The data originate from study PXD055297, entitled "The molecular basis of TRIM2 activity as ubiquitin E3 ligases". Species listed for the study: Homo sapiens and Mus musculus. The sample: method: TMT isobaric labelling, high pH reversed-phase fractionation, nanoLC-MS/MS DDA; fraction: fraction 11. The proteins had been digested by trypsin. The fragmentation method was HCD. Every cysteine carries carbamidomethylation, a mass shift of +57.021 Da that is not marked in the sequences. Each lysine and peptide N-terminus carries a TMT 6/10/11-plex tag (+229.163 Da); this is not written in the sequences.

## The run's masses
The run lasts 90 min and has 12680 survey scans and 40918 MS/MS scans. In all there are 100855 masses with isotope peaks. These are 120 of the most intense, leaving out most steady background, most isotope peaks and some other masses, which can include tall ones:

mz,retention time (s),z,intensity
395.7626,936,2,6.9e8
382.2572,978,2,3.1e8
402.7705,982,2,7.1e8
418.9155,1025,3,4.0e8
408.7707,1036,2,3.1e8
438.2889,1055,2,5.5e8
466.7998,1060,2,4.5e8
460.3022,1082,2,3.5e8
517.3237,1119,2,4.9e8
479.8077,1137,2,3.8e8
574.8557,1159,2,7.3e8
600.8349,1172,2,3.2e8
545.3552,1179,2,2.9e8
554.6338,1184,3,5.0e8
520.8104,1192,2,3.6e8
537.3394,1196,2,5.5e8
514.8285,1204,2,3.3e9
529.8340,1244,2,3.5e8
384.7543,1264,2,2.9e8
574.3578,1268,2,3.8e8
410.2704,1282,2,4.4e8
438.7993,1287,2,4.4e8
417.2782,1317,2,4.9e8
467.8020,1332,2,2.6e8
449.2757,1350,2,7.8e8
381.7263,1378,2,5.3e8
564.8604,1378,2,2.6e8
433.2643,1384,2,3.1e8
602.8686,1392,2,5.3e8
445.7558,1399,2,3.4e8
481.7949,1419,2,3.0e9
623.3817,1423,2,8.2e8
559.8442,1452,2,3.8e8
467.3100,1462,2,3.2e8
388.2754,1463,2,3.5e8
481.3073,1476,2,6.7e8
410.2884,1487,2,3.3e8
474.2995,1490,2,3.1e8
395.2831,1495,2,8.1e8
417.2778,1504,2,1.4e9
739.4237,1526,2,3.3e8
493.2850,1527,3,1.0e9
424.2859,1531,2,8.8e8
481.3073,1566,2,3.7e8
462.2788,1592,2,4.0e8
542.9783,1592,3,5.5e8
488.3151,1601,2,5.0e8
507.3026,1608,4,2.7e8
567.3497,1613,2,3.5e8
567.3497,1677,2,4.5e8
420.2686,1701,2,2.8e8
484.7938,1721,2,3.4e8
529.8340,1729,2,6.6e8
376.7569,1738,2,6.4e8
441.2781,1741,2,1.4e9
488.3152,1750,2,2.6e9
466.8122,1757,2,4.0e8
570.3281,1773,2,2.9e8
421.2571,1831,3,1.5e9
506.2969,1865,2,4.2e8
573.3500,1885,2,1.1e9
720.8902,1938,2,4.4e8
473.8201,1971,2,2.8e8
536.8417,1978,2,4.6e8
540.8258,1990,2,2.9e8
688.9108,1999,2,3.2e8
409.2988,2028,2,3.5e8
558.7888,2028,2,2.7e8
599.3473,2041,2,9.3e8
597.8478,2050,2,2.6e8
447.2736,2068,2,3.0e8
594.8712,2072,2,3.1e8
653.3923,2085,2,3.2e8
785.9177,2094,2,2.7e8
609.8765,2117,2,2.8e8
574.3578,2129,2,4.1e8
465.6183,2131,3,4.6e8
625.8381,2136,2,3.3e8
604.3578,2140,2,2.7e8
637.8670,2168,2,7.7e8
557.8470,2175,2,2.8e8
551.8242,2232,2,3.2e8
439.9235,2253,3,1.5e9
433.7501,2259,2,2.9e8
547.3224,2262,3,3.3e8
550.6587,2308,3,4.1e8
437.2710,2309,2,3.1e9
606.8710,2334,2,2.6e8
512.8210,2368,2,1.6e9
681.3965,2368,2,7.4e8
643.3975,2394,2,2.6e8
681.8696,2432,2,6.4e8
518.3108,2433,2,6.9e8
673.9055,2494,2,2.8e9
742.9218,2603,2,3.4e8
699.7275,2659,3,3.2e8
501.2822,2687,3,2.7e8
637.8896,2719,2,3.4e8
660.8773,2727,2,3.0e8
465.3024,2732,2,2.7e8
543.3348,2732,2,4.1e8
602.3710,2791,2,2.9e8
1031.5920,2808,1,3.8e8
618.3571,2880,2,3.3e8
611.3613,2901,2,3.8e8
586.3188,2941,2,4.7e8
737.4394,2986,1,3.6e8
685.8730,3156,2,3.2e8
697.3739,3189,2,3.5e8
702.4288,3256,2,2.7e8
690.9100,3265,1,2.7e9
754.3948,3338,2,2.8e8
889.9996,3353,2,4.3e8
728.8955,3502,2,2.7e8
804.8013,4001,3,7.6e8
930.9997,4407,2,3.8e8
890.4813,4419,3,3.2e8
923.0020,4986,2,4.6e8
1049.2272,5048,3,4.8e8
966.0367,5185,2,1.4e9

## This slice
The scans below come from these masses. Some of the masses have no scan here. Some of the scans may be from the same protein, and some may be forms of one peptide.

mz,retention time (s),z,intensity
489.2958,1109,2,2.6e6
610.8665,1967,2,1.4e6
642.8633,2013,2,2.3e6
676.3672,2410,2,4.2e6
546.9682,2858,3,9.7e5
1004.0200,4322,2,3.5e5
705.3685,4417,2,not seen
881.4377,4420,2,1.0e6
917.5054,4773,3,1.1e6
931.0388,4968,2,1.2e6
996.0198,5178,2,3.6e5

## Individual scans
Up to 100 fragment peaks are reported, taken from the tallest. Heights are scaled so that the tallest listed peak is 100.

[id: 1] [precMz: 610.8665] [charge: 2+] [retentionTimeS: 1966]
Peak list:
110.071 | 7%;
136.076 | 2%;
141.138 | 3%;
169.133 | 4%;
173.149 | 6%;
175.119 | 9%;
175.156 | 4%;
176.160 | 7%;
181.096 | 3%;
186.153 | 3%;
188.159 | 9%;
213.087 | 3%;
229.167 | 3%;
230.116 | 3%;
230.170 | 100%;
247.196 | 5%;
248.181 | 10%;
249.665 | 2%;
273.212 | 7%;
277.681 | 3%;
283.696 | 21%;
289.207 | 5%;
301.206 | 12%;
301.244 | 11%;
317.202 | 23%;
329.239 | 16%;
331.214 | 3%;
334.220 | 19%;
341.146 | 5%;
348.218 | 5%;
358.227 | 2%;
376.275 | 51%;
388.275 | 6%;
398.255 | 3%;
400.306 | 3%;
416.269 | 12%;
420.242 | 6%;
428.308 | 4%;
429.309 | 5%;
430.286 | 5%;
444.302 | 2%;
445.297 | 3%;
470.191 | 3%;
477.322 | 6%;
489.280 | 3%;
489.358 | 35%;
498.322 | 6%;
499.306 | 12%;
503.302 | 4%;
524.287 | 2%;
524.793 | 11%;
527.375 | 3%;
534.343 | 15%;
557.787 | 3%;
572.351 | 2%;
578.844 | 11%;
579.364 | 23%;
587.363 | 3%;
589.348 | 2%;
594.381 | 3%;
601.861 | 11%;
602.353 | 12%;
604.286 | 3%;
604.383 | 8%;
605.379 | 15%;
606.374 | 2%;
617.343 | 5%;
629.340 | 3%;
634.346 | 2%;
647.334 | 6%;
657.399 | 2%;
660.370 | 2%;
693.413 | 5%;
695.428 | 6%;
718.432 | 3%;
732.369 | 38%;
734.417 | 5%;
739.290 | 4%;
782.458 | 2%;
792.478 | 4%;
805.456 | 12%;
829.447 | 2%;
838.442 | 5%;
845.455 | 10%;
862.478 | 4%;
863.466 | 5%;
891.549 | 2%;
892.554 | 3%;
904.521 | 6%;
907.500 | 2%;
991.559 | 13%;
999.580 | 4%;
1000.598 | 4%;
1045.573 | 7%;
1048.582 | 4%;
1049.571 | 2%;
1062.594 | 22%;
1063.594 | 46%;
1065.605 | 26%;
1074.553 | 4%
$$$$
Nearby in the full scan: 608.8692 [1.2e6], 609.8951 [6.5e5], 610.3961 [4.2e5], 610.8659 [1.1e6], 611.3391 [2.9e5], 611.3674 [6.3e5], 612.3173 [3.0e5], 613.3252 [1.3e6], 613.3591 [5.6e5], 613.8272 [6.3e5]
Rank 1: SVSNDLK
Conf.: confident
From: Protein strawberry notch homolog 1 (Sbno1, Q689Z5) (or a close relative)
Interpreted peaks:
- 230.170: intact tag
- 289.207: a1
- 317.202: b1
- 376.275: y1
- 388.275: a2
- 398.255: b2-H2O
- 416.269: b2
- 489.358: y2
- 503.302: b3
- 587.363: y3-NH3
- 589.348: a4
- 601.861: prec-H2O++
- 602.353: prec-NH3++
- 604.383: y3
- 617.343: b4
- 718.432: y4
- 732.369: b5
- 805.456: y5
- 845.455: b6
- 904.521: y6

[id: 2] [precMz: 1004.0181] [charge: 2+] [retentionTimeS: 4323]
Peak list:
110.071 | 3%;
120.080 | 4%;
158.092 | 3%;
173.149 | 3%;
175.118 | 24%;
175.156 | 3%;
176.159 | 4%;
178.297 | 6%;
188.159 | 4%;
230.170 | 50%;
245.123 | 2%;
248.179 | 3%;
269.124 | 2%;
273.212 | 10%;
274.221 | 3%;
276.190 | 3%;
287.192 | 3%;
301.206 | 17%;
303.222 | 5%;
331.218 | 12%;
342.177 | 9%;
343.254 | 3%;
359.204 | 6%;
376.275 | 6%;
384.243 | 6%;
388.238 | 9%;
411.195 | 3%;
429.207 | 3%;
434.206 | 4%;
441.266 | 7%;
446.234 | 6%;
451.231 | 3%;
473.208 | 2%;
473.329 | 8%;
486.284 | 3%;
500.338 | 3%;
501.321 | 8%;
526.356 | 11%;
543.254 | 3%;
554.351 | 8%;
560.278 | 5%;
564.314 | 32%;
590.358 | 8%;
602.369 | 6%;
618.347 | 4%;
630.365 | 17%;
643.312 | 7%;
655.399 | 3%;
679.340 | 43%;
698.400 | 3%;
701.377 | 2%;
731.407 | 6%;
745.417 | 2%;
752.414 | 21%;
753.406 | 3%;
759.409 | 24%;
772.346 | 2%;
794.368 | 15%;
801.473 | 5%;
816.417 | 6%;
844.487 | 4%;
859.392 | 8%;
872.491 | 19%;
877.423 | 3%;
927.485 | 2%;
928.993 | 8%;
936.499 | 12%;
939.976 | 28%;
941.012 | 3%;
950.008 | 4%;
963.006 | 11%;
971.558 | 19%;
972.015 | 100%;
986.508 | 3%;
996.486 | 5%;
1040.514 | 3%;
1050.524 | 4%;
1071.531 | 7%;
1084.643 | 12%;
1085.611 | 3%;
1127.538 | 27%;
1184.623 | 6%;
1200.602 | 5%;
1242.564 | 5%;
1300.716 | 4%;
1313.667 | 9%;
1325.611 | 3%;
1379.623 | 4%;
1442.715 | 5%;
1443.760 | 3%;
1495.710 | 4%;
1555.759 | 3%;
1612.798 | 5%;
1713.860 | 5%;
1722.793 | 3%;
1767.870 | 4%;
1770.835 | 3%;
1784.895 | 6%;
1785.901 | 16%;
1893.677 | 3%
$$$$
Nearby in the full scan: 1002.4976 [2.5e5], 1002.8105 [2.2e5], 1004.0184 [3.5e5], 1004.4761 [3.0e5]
Rank 1: TGLEELVLSEM(+15.99)NSPSR
Conf.: confident
From: GRIP1 associated protein 1 (Gripap1, A2AEW8)
Interpreted peaks:
- 158.092: y1-NH3
- 175.118: y1
- 230.170: intact tag
- 245.123: y2-NH3
- 303.222: a1
- 331.218: b1
- 342.177: y3-NH3
- 359.204: y3
- 388.238: b2
- 429.207: y4-NH3
- 446.234: y4
- 473.329: a3
- 501.321: b3
- 543.254: y5-NH3
- 560.278: y5
- 602.369: a4
- 630.365: b4
- 643.312: y6-CH4SO
- 731.407: a5
- 759.409: b5
- 859.392: y8-CH4SO
- 872.491: b6
- 971.558: b7
- 972.015: prec-CH4SO++
- 1084.643: b8
- 1184.623: y11-CH4SO
- 1300.716: b10
- 1313.667: y12-CH4SO
- 1442.715: y13-CH4SO

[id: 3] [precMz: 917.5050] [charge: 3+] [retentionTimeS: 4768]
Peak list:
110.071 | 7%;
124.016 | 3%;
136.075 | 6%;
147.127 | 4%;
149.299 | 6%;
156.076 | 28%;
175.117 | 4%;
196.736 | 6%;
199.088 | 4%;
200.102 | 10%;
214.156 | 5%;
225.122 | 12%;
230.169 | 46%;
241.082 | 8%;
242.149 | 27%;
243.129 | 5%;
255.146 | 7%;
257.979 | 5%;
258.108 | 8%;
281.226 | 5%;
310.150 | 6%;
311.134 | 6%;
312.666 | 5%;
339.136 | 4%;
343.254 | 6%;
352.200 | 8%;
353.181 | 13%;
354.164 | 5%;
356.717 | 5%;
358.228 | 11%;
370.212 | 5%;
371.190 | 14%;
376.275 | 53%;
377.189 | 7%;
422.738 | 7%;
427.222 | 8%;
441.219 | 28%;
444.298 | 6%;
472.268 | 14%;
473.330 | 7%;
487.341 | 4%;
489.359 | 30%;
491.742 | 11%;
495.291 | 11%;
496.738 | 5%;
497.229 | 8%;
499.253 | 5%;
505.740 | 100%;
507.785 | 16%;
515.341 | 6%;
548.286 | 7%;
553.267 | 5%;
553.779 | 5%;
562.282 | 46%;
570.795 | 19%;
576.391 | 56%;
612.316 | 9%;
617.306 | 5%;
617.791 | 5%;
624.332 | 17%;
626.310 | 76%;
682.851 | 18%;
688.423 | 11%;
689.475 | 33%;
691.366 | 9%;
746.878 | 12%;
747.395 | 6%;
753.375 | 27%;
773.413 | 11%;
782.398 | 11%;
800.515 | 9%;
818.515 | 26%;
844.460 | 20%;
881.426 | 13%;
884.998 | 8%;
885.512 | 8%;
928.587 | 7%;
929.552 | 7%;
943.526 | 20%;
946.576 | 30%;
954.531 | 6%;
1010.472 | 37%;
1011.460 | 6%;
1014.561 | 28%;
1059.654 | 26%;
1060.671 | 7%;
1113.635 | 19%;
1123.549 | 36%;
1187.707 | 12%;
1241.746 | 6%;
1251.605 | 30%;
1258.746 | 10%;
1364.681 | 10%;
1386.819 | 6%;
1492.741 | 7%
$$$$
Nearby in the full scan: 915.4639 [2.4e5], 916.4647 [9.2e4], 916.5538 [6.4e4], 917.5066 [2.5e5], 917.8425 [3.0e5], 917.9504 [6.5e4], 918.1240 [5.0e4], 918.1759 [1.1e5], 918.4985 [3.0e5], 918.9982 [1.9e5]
Rank 1: QHEEQELQLQAQLQELSLK
Conf.: confident
From: Golgin subfamily A member 4 (Golga4, Q91VW5)
Interpreted peaks:
- 110.071: imm(H)
- 200.102: QA internal
- 214.156: LQ-CO internal
- 230.169: intact tag
- 242.149: LQ internal
- 258.108: EQ internal
- 312.666: b3++
- 353.181: QEL-H2O internal
- 358.228: b1
- 371.190: QEL internal
- 376.275: y1
- 377.189: b4++
- 441.219: b5++
- 489.359: y2
- 495.291: b2
- 496.738: b6-H2O++
- 497.229: b6-NH3++
- 499.253: QELQ internal
- 505.740: b6++
- 562.282: b7++
- 576.391: y3
- 617.306: b8-H2O++
- 617.791: b8-NH3++
- 624.332: b3
- 626.310: b8++
- 682.851: b9++
- 689.475: y4
- 746.878: b10++
- 753.375: b4
- 782.398: b11++
- 800.515: y5-H2O
- 818.515: y5
- 881.426: b5
- 929.552: y6-NH3
- 946.576: y6
- 1010.472: b6
- 1059.654: y7
- 1123.549: b7
- 1187.707: y8
- 1251.605: b8
- 1258.746: y9
- 1364.681: b9
- 1386.819: y10
- 1492.741: b10

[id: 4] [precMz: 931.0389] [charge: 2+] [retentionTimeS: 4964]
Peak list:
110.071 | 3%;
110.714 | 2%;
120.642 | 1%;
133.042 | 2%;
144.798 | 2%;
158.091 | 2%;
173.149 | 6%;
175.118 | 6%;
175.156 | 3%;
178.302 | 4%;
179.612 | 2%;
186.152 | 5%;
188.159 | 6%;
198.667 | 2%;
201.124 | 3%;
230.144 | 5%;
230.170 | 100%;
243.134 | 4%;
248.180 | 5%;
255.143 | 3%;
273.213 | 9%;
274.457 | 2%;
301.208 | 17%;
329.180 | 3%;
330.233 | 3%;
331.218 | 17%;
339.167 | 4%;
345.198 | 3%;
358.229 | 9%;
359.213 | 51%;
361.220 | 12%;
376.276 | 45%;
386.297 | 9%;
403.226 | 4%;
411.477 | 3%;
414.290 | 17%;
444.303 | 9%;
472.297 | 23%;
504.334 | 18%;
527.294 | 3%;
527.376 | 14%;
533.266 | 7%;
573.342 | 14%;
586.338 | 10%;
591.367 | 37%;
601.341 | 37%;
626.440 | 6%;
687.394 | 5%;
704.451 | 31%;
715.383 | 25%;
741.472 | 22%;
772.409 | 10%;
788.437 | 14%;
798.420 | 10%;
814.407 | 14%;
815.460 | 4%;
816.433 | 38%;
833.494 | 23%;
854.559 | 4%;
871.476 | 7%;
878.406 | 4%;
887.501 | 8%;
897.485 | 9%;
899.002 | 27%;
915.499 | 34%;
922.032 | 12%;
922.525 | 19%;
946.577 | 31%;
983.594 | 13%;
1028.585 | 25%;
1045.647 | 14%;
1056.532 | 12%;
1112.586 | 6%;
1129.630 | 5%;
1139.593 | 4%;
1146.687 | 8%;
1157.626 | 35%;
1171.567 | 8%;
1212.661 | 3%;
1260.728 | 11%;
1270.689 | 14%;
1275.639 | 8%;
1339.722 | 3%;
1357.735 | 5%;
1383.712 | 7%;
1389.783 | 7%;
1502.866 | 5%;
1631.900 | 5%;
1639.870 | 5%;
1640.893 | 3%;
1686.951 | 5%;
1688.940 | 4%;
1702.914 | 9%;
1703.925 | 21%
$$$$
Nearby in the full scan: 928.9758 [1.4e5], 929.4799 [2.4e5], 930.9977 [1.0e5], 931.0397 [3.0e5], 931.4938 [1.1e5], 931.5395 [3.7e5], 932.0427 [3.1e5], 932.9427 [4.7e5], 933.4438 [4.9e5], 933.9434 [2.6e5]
Rank 1: ELENTVLELSQK
Conf.: confident
From: Golgin subfamily A member 4 (Golga4, Q91VW5)
Interpreted peaks:
- 201.124: TV internal
- 230.170: intact tag
- 243.134: LE internal
- 329.180: LSQ internal
- 331.218: a1
- 359.213: b1
- 376.276: y1
- 444.303: a2
- 472.297: b2
- 504.334: y2
- 573.342: a3
- 591.367: y3
- 601.341: b3
- 704.451: y4
- 715.383: b4
- 788.437: a5
- 798.420: b5-H2O
- 816.433: b5
- 833.494: y5
- 887.501: a6
- 897.485: b6-H2O
- 915.499: b6
- 922.032: prec-H2O++
- 922.525: prec-NH3++
- 946.577: y6
- 1028.585: b7
- 1045.647: y7
- 1129.630: a8
- 1146.687: y8
- 1157.626: b8
- 1260.728: y9
- 1339.722: b10-H2O
- 1357.735: b10
- 1389.783: y10
- 1502.866: y11

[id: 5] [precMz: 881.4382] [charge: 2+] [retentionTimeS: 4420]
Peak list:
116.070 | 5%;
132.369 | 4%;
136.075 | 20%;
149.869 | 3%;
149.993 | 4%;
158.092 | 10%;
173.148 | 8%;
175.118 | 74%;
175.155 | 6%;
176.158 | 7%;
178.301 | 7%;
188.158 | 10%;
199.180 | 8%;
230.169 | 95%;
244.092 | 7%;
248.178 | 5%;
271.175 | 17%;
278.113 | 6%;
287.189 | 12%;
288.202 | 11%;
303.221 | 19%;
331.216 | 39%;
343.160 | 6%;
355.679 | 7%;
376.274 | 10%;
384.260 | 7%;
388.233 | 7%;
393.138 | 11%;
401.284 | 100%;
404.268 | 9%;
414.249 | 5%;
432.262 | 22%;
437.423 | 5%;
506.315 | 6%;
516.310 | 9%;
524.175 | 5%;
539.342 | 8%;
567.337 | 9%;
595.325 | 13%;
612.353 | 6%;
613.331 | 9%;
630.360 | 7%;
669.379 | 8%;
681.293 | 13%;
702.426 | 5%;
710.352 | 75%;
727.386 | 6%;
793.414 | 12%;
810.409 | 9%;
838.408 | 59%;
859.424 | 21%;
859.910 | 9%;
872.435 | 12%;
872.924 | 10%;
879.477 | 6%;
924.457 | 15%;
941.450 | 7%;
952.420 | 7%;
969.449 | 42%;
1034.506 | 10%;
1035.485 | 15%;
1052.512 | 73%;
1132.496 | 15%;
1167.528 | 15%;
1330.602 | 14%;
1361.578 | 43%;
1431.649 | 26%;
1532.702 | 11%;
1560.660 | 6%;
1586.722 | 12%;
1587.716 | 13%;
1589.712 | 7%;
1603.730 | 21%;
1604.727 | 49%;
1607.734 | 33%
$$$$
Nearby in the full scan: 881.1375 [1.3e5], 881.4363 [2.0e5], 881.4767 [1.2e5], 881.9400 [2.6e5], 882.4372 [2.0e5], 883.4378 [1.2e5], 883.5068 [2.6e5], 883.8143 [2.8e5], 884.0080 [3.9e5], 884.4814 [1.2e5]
Rank 1: TTYDQMYNDLLR
Conf.: confident
From: RNA polymerase II subunit A C-terminal domain phosphatase SSU72 (Ssu72, Q9CY97)
Interpreted peaks:
- 136.075: imm(Y)
- 158.092: y1-NH3
- 175.118: y1
- 230.169: intact tag
- 244.092: DQ internal
- 271.175: y2-NH3
- 278.113: YN internal
- 288.202: y2
- 303.221: a1
- 331.216: b1
- 343.160: NDL internal
- 384.260: y3-NH3
- 393.138: YND internal
- 401.284: y3
- 404.268: a2
- 414.249: b2-H2O
- 432.262: b2
- 516.310: y4
- 524.175: MYND internal
- 595.325: b3
- 613.331: y5-NH3
- 710.352: b4
- 793.414: y6
- 810.409: a5
- 838.408: b5
- 872.924: prec-NH3++
- 924.457: y7
- 941.450: a6
- 952.420: b6-NH3
- 969.449: b6
- 1034.506: y8-H2O
- 1035.485: y8-NH3
- 1052.512: y8
- 1167.528: y9
- 1330.602: y10
- 1361.578: b9
- 1431.649: y11

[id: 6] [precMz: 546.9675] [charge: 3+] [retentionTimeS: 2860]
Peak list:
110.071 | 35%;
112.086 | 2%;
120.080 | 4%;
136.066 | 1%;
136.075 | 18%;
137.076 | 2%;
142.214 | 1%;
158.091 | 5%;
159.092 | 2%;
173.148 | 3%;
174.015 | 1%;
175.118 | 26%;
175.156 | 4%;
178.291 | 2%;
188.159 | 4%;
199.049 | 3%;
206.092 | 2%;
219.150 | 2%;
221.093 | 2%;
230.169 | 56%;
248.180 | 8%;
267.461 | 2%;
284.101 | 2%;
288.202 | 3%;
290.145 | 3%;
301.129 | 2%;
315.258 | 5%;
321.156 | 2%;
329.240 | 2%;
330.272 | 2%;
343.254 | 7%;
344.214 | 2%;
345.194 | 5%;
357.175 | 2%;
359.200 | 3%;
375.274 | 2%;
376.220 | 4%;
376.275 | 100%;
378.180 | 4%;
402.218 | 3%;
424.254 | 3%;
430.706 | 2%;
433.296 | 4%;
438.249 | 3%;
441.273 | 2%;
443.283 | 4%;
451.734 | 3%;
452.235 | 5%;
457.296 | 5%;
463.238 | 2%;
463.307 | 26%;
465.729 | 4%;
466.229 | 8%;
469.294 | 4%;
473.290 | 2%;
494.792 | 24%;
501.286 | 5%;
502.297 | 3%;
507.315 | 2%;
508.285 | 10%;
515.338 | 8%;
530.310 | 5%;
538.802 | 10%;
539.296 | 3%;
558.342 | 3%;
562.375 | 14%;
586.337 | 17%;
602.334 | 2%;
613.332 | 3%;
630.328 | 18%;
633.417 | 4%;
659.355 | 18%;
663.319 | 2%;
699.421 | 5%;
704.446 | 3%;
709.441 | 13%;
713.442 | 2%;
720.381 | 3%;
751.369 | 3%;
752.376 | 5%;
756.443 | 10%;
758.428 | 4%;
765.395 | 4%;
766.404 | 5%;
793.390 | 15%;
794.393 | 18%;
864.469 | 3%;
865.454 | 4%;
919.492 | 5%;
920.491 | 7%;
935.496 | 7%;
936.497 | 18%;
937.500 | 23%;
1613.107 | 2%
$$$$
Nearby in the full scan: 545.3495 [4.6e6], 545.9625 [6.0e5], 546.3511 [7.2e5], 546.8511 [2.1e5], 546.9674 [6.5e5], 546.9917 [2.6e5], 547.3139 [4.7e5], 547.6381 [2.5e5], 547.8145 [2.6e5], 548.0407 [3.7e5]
Rank 1: DGVEYHFVSK
Conf.: confident
From: MAGUK p55 subfamily member 3 (Mpp3, O88910)
Interpreted peaks:
- 110.071: imm(H)
- 120.080: imm(F)
- 136.075: imm(Y)
- 137.076: imm(Y) M+1
- 230.169: intact tag
- 345.194: b1
- 376.275: y1
- 402.218: b2
- 463.307: y2
- 465.729: b6++
- 473.290: a3
- 501.286: b3
- 562.375: y3
- 602.334: a4
- 630.328: b4
- 709.441: y4
- 765.395: a5
- 793.390: b5

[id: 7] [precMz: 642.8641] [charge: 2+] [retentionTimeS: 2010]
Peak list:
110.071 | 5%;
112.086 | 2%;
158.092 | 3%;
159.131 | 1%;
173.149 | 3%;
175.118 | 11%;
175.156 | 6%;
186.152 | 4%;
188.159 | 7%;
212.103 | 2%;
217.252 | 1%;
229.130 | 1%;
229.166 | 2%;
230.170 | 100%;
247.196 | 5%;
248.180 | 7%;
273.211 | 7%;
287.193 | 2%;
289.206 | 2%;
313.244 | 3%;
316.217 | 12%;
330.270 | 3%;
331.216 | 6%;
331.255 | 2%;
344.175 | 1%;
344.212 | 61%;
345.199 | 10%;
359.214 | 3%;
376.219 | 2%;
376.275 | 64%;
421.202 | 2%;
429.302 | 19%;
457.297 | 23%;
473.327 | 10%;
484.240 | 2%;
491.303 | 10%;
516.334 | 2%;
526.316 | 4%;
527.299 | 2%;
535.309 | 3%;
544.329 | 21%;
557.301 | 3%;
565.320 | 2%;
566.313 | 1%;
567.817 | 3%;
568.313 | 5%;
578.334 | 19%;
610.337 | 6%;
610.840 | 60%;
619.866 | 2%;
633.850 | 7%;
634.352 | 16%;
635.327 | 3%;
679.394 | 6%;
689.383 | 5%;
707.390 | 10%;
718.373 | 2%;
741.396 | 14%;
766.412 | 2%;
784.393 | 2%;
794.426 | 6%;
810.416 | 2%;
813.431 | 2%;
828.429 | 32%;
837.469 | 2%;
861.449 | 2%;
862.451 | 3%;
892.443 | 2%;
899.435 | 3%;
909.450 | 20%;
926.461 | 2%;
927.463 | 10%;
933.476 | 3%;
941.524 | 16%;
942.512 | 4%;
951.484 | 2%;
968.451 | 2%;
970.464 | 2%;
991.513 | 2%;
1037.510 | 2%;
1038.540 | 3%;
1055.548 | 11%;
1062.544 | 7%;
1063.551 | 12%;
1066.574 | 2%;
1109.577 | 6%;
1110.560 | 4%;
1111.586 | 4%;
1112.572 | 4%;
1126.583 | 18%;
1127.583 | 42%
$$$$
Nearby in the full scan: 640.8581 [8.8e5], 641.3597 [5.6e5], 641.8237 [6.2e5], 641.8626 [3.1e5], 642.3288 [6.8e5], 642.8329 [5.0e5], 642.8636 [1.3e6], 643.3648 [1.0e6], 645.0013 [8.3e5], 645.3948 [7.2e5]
Rank 1: NISYSDK
Conf.: confident
From: Merlin (Nf2, P46662)
Interpreted peaks:
- 230.170: intact tag
- 316.217: a1
- 344.212: b1
- 376.275: y1
- 429.302: a2
- 457.297: b2
- 491.303: y2
- 516.334: a3
- 526.316: b3-H2O
- 527.299: b3-NH3
- 544.329: b3
- 578.334: y3
- 634.352: prec-NH3++
- 679.394: a4
- 689.383: b4-H2O
- 707.390: b4
- 741.396: y4
- 794.426: b5
- 810.416: y5-H2O
- 828.429: y5
- 909.450: b6

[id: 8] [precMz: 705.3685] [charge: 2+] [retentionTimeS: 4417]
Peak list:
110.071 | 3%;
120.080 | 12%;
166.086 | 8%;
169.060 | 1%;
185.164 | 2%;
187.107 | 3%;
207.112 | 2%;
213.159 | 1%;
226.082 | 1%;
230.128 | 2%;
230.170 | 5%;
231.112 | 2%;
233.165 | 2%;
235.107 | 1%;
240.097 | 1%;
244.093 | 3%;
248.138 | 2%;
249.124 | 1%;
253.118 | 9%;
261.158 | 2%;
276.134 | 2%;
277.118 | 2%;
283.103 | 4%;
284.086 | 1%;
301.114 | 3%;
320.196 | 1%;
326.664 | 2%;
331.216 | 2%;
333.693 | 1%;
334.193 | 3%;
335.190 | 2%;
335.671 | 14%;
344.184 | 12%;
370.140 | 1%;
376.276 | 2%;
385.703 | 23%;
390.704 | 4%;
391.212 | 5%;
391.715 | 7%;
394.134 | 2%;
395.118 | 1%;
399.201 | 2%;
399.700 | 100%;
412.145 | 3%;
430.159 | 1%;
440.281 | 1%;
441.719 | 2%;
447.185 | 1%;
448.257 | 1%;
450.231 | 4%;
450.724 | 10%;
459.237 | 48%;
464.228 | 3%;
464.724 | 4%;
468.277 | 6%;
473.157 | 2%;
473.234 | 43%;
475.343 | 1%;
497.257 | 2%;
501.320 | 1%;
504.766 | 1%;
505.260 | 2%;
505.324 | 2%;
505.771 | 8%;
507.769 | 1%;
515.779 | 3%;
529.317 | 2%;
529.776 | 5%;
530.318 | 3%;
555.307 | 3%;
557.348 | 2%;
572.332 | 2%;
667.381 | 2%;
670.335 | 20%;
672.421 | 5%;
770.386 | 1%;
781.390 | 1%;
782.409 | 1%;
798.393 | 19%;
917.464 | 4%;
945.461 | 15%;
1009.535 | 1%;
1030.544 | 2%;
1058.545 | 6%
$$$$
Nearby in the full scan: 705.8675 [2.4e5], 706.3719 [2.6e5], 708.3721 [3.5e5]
Rank 1: THSDQFLVSF
Conf.: confident
From: ATP synthase F(1) complex subunit gamma, mitochondrial (Atp5f1c, Q91VR2)
Interpreted peaks:
- 110.071: imm(H)
- 120.080: imm(F)
- 166.086: y1
- 185.164: LV-CO internal
- 187.107: VS internal
- 213.159: LV internal
- 230.170: intact tag
- 233.165: FL-CO internal
- 235.107: y2-H2O
- 244.093: DQ internal
- 248.138: QF-CO internal
- 253.118: y2
- 261.158: FL internal
- 276.134: QF internal
- 331.216: b1
- 399.700: b5++
- 440.281: a2
- 464.228: b6-H2O++
- 464.724: b6-NH3++
- 468.277: b2
- 473.234: b6++
- 529.776: b7++
- 555.307: b3
- 670.335: b4
- 798.393: b5
- 917.464: a6
- 945.461: b6
- 1030.544: a7
- 1058.545: b7

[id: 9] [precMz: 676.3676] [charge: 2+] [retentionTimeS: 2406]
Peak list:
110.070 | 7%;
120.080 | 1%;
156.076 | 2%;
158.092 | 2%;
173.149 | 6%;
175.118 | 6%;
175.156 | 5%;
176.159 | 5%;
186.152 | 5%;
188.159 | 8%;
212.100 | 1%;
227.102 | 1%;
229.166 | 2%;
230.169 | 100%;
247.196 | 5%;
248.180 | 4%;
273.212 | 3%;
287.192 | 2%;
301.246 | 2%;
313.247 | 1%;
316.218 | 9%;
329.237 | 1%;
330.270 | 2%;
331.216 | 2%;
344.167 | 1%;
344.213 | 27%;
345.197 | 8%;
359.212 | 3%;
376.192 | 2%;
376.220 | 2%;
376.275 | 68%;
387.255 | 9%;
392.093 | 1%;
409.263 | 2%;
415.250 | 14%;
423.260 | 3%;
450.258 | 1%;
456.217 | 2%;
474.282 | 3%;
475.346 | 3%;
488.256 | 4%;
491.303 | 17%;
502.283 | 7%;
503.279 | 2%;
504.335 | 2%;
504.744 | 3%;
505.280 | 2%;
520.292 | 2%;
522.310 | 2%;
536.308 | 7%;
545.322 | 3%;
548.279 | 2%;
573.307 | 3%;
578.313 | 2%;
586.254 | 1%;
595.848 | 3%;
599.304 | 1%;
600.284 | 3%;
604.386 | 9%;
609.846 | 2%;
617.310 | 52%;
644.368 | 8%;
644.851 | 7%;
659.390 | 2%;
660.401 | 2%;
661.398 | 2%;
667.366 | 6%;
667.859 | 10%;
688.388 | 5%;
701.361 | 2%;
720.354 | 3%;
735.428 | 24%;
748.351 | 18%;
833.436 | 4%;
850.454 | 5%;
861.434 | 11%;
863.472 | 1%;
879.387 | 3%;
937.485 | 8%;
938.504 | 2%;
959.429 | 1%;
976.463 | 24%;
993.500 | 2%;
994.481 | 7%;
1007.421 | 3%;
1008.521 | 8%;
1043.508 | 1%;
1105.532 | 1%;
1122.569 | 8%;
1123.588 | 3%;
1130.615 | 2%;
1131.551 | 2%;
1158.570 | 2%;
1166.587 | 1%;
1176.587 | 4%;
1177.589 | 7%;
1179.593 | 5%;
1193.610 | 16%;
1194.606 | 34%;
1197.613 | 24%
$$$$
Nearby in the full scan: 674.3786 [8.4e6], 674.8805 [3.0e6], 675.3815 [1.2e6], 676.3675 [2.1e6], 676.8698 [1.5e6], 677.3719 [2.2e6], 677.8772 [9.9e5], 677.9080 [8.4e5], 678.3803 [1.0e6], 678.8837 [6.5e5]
Rank 1: NASDMIDK
Conf.: confident
From: ATP synthase F(1) complex subunit gamma, mitochondrial (Atp5f1c, Q91VR2)
Interpreted peaks:
- 230.169: intact tag
- 316.218: a1
- 344.213: b1
- 359.212: y4-H2O++
- 376.275: y1
- 387.255: a2
- 415.250: b2
- 491.303: y2
- 502.283: b3
- 599.304: b4-H2O
- 600.284: b4-NH3
- 604.386: y3
- 617.310: b4
- 667.366: prec-H2O++
- 667.859: prec-NH3++
- 720.354: a5
- 735.428: y4
- 748.351: b5
- 833.436: a6
- 850.454: y5
- 861.434: b6
- 937.485: y6
- 959.429: b7-NH3
- 976.463: b7
- 1008.521: y7

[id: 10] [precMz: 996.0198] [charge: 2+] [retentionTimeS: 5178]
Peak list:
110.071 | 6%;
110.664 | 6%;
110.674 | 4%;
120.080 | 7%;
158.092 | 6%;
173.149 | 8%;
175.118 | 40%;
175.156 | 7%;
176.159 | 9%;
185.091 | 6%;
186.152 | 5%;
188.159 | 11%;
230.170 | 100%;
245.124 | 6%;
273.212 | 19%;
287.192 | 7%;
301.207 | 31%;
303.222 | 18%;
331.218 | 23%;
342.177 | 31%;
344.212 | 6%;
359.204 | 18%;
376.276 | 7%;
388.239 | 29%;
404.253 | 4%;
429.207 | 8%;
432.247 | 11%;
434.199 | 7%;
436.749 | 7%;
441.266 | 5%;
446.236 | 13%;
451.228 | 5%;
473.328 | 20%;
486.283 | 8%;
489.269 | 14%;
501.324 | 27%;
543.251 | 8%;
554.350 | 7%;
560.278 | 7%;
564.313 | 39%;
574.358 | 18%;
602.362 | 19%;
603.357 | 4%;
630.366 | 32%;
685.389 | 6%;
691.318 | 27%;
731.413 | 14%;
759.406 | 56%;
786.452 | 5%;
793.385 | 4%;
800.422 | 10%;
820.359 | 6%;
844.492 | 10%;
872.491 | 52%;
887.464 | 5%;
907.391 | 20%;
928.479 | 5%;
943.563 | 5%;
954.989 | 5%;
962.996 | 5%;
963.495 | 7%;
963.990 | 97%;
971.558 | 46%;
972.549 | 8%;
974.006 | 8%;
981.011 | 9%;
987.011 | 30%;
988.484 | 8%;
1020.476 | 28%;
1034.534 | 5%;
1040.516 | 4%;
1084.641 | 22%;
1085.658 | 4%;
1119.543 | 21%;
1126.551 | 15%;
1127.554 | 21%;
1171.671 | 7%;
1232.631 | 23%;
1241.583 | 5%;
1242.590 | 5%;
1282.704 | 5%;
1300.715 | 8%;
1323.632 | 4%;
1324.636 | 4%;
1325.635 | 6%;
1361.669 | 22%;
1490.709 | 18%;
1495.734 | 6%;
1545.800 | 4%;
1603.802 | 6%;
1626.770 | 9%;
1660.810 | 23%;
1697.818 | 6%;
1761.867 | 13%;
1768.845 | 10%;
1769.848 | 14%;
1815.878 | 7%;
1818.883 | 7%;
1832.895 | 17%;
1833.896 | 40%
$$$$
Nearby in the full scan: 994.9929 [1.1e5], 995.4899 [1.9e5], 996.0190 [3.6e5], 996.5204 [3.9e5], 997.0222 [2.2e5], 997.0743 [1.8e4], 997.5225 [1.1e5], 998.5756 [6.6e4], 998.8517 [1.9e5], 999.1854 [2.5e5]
Against scan 2, this peptide measures about 16.00 Da lighter. Shared peaks include scan 2's b6, b7, b8, b10, y1, y3, y4 and y5.
Rank 1: TGLEELVLSEMNSPSR
Conf.: confident
From: GRIP1 associated protein 1 (Gripap1, A2AEW8)
Interpreted peaks:
- 158.092: y1-NH3
- 175.118: y1
- 185.091: SP internal
- 230.170: intact tag
- 245.124: y2-NH3
- 303.222: a1
- 331.218: b1
- 342.177: y3-NH3
- 359.204: y3
- 388.239: b2
- 429.207: y4-NH3
- 446.236: y4
- 473.328: a3
- 501.324: b3
- 543.251: y5-NH3
- 560.278: y5
- 630.366: b4
- 691.318: y6
- 731.413: a5
- 759.406: b5
- 820.359: y7
- 844.492: a6
- 872.491: b6
- 907.391: y8
- 943.563: a7
- 971.558: b7
- 987.011: prec-H2O++
- 1020.476: y9
- 1084.641: b8
- 1119.543: y10
- 1171.671: b9
- 1232.631: y11
- 1282.704: b10-H2O
- 1300.715: b10
- 1361.669: y12
- 1490.709: y13
- 1545.800: b12
- 1603.802: y14
- 1660.810: y15

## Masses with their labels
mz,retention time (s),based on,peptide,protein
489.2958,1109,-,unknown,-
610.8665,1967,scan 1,SVSNDLK,Sbno1 (or a close relative)
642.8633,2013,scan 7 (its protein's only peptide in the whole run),NISYSDK,Nf2 (rests on one peptide)
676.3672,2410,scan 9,NASDMIDK,Atp5f1c
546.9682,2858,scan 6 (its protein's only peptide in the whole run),DGVEYHFVSK,Mpp3 (rests on one peptide)
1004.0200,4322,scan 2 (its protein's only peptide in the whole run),TGLEELVLSEM(+15.99)NSPSR,Gripap1 (rests on one peptide)
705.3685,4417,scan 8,THSDQFLVSF,Atp5f1c
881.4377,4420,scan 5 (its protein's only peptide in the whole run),TTYDQMYNDLLR,Ssu72 (rests on one peptide)
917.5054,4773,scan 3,QHEEQELQLQAQLQELSLK,Golga4
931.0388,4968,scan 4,ELENTVLELSQK,Golga4
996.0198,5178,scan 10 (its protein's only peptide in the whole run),TGLEELVLSEMNSPSR,Gripap1 (rests on one peptide)

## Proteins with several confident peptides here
- Scans 3 and 4: 2 peptides of Golgin subfamily A member 4 (Golga4, Q91VW5). These scans cover residues 999-1010 and 1417-1435 of its 2238 residues.
- Scans 8 and 9: 2 peptides of ATP synthase F(1) complex subunit gamma, mitochondrial (Atp5f1c, Q91VR2). These scans cover residues 144-153 and 263-270 of its 298 residues.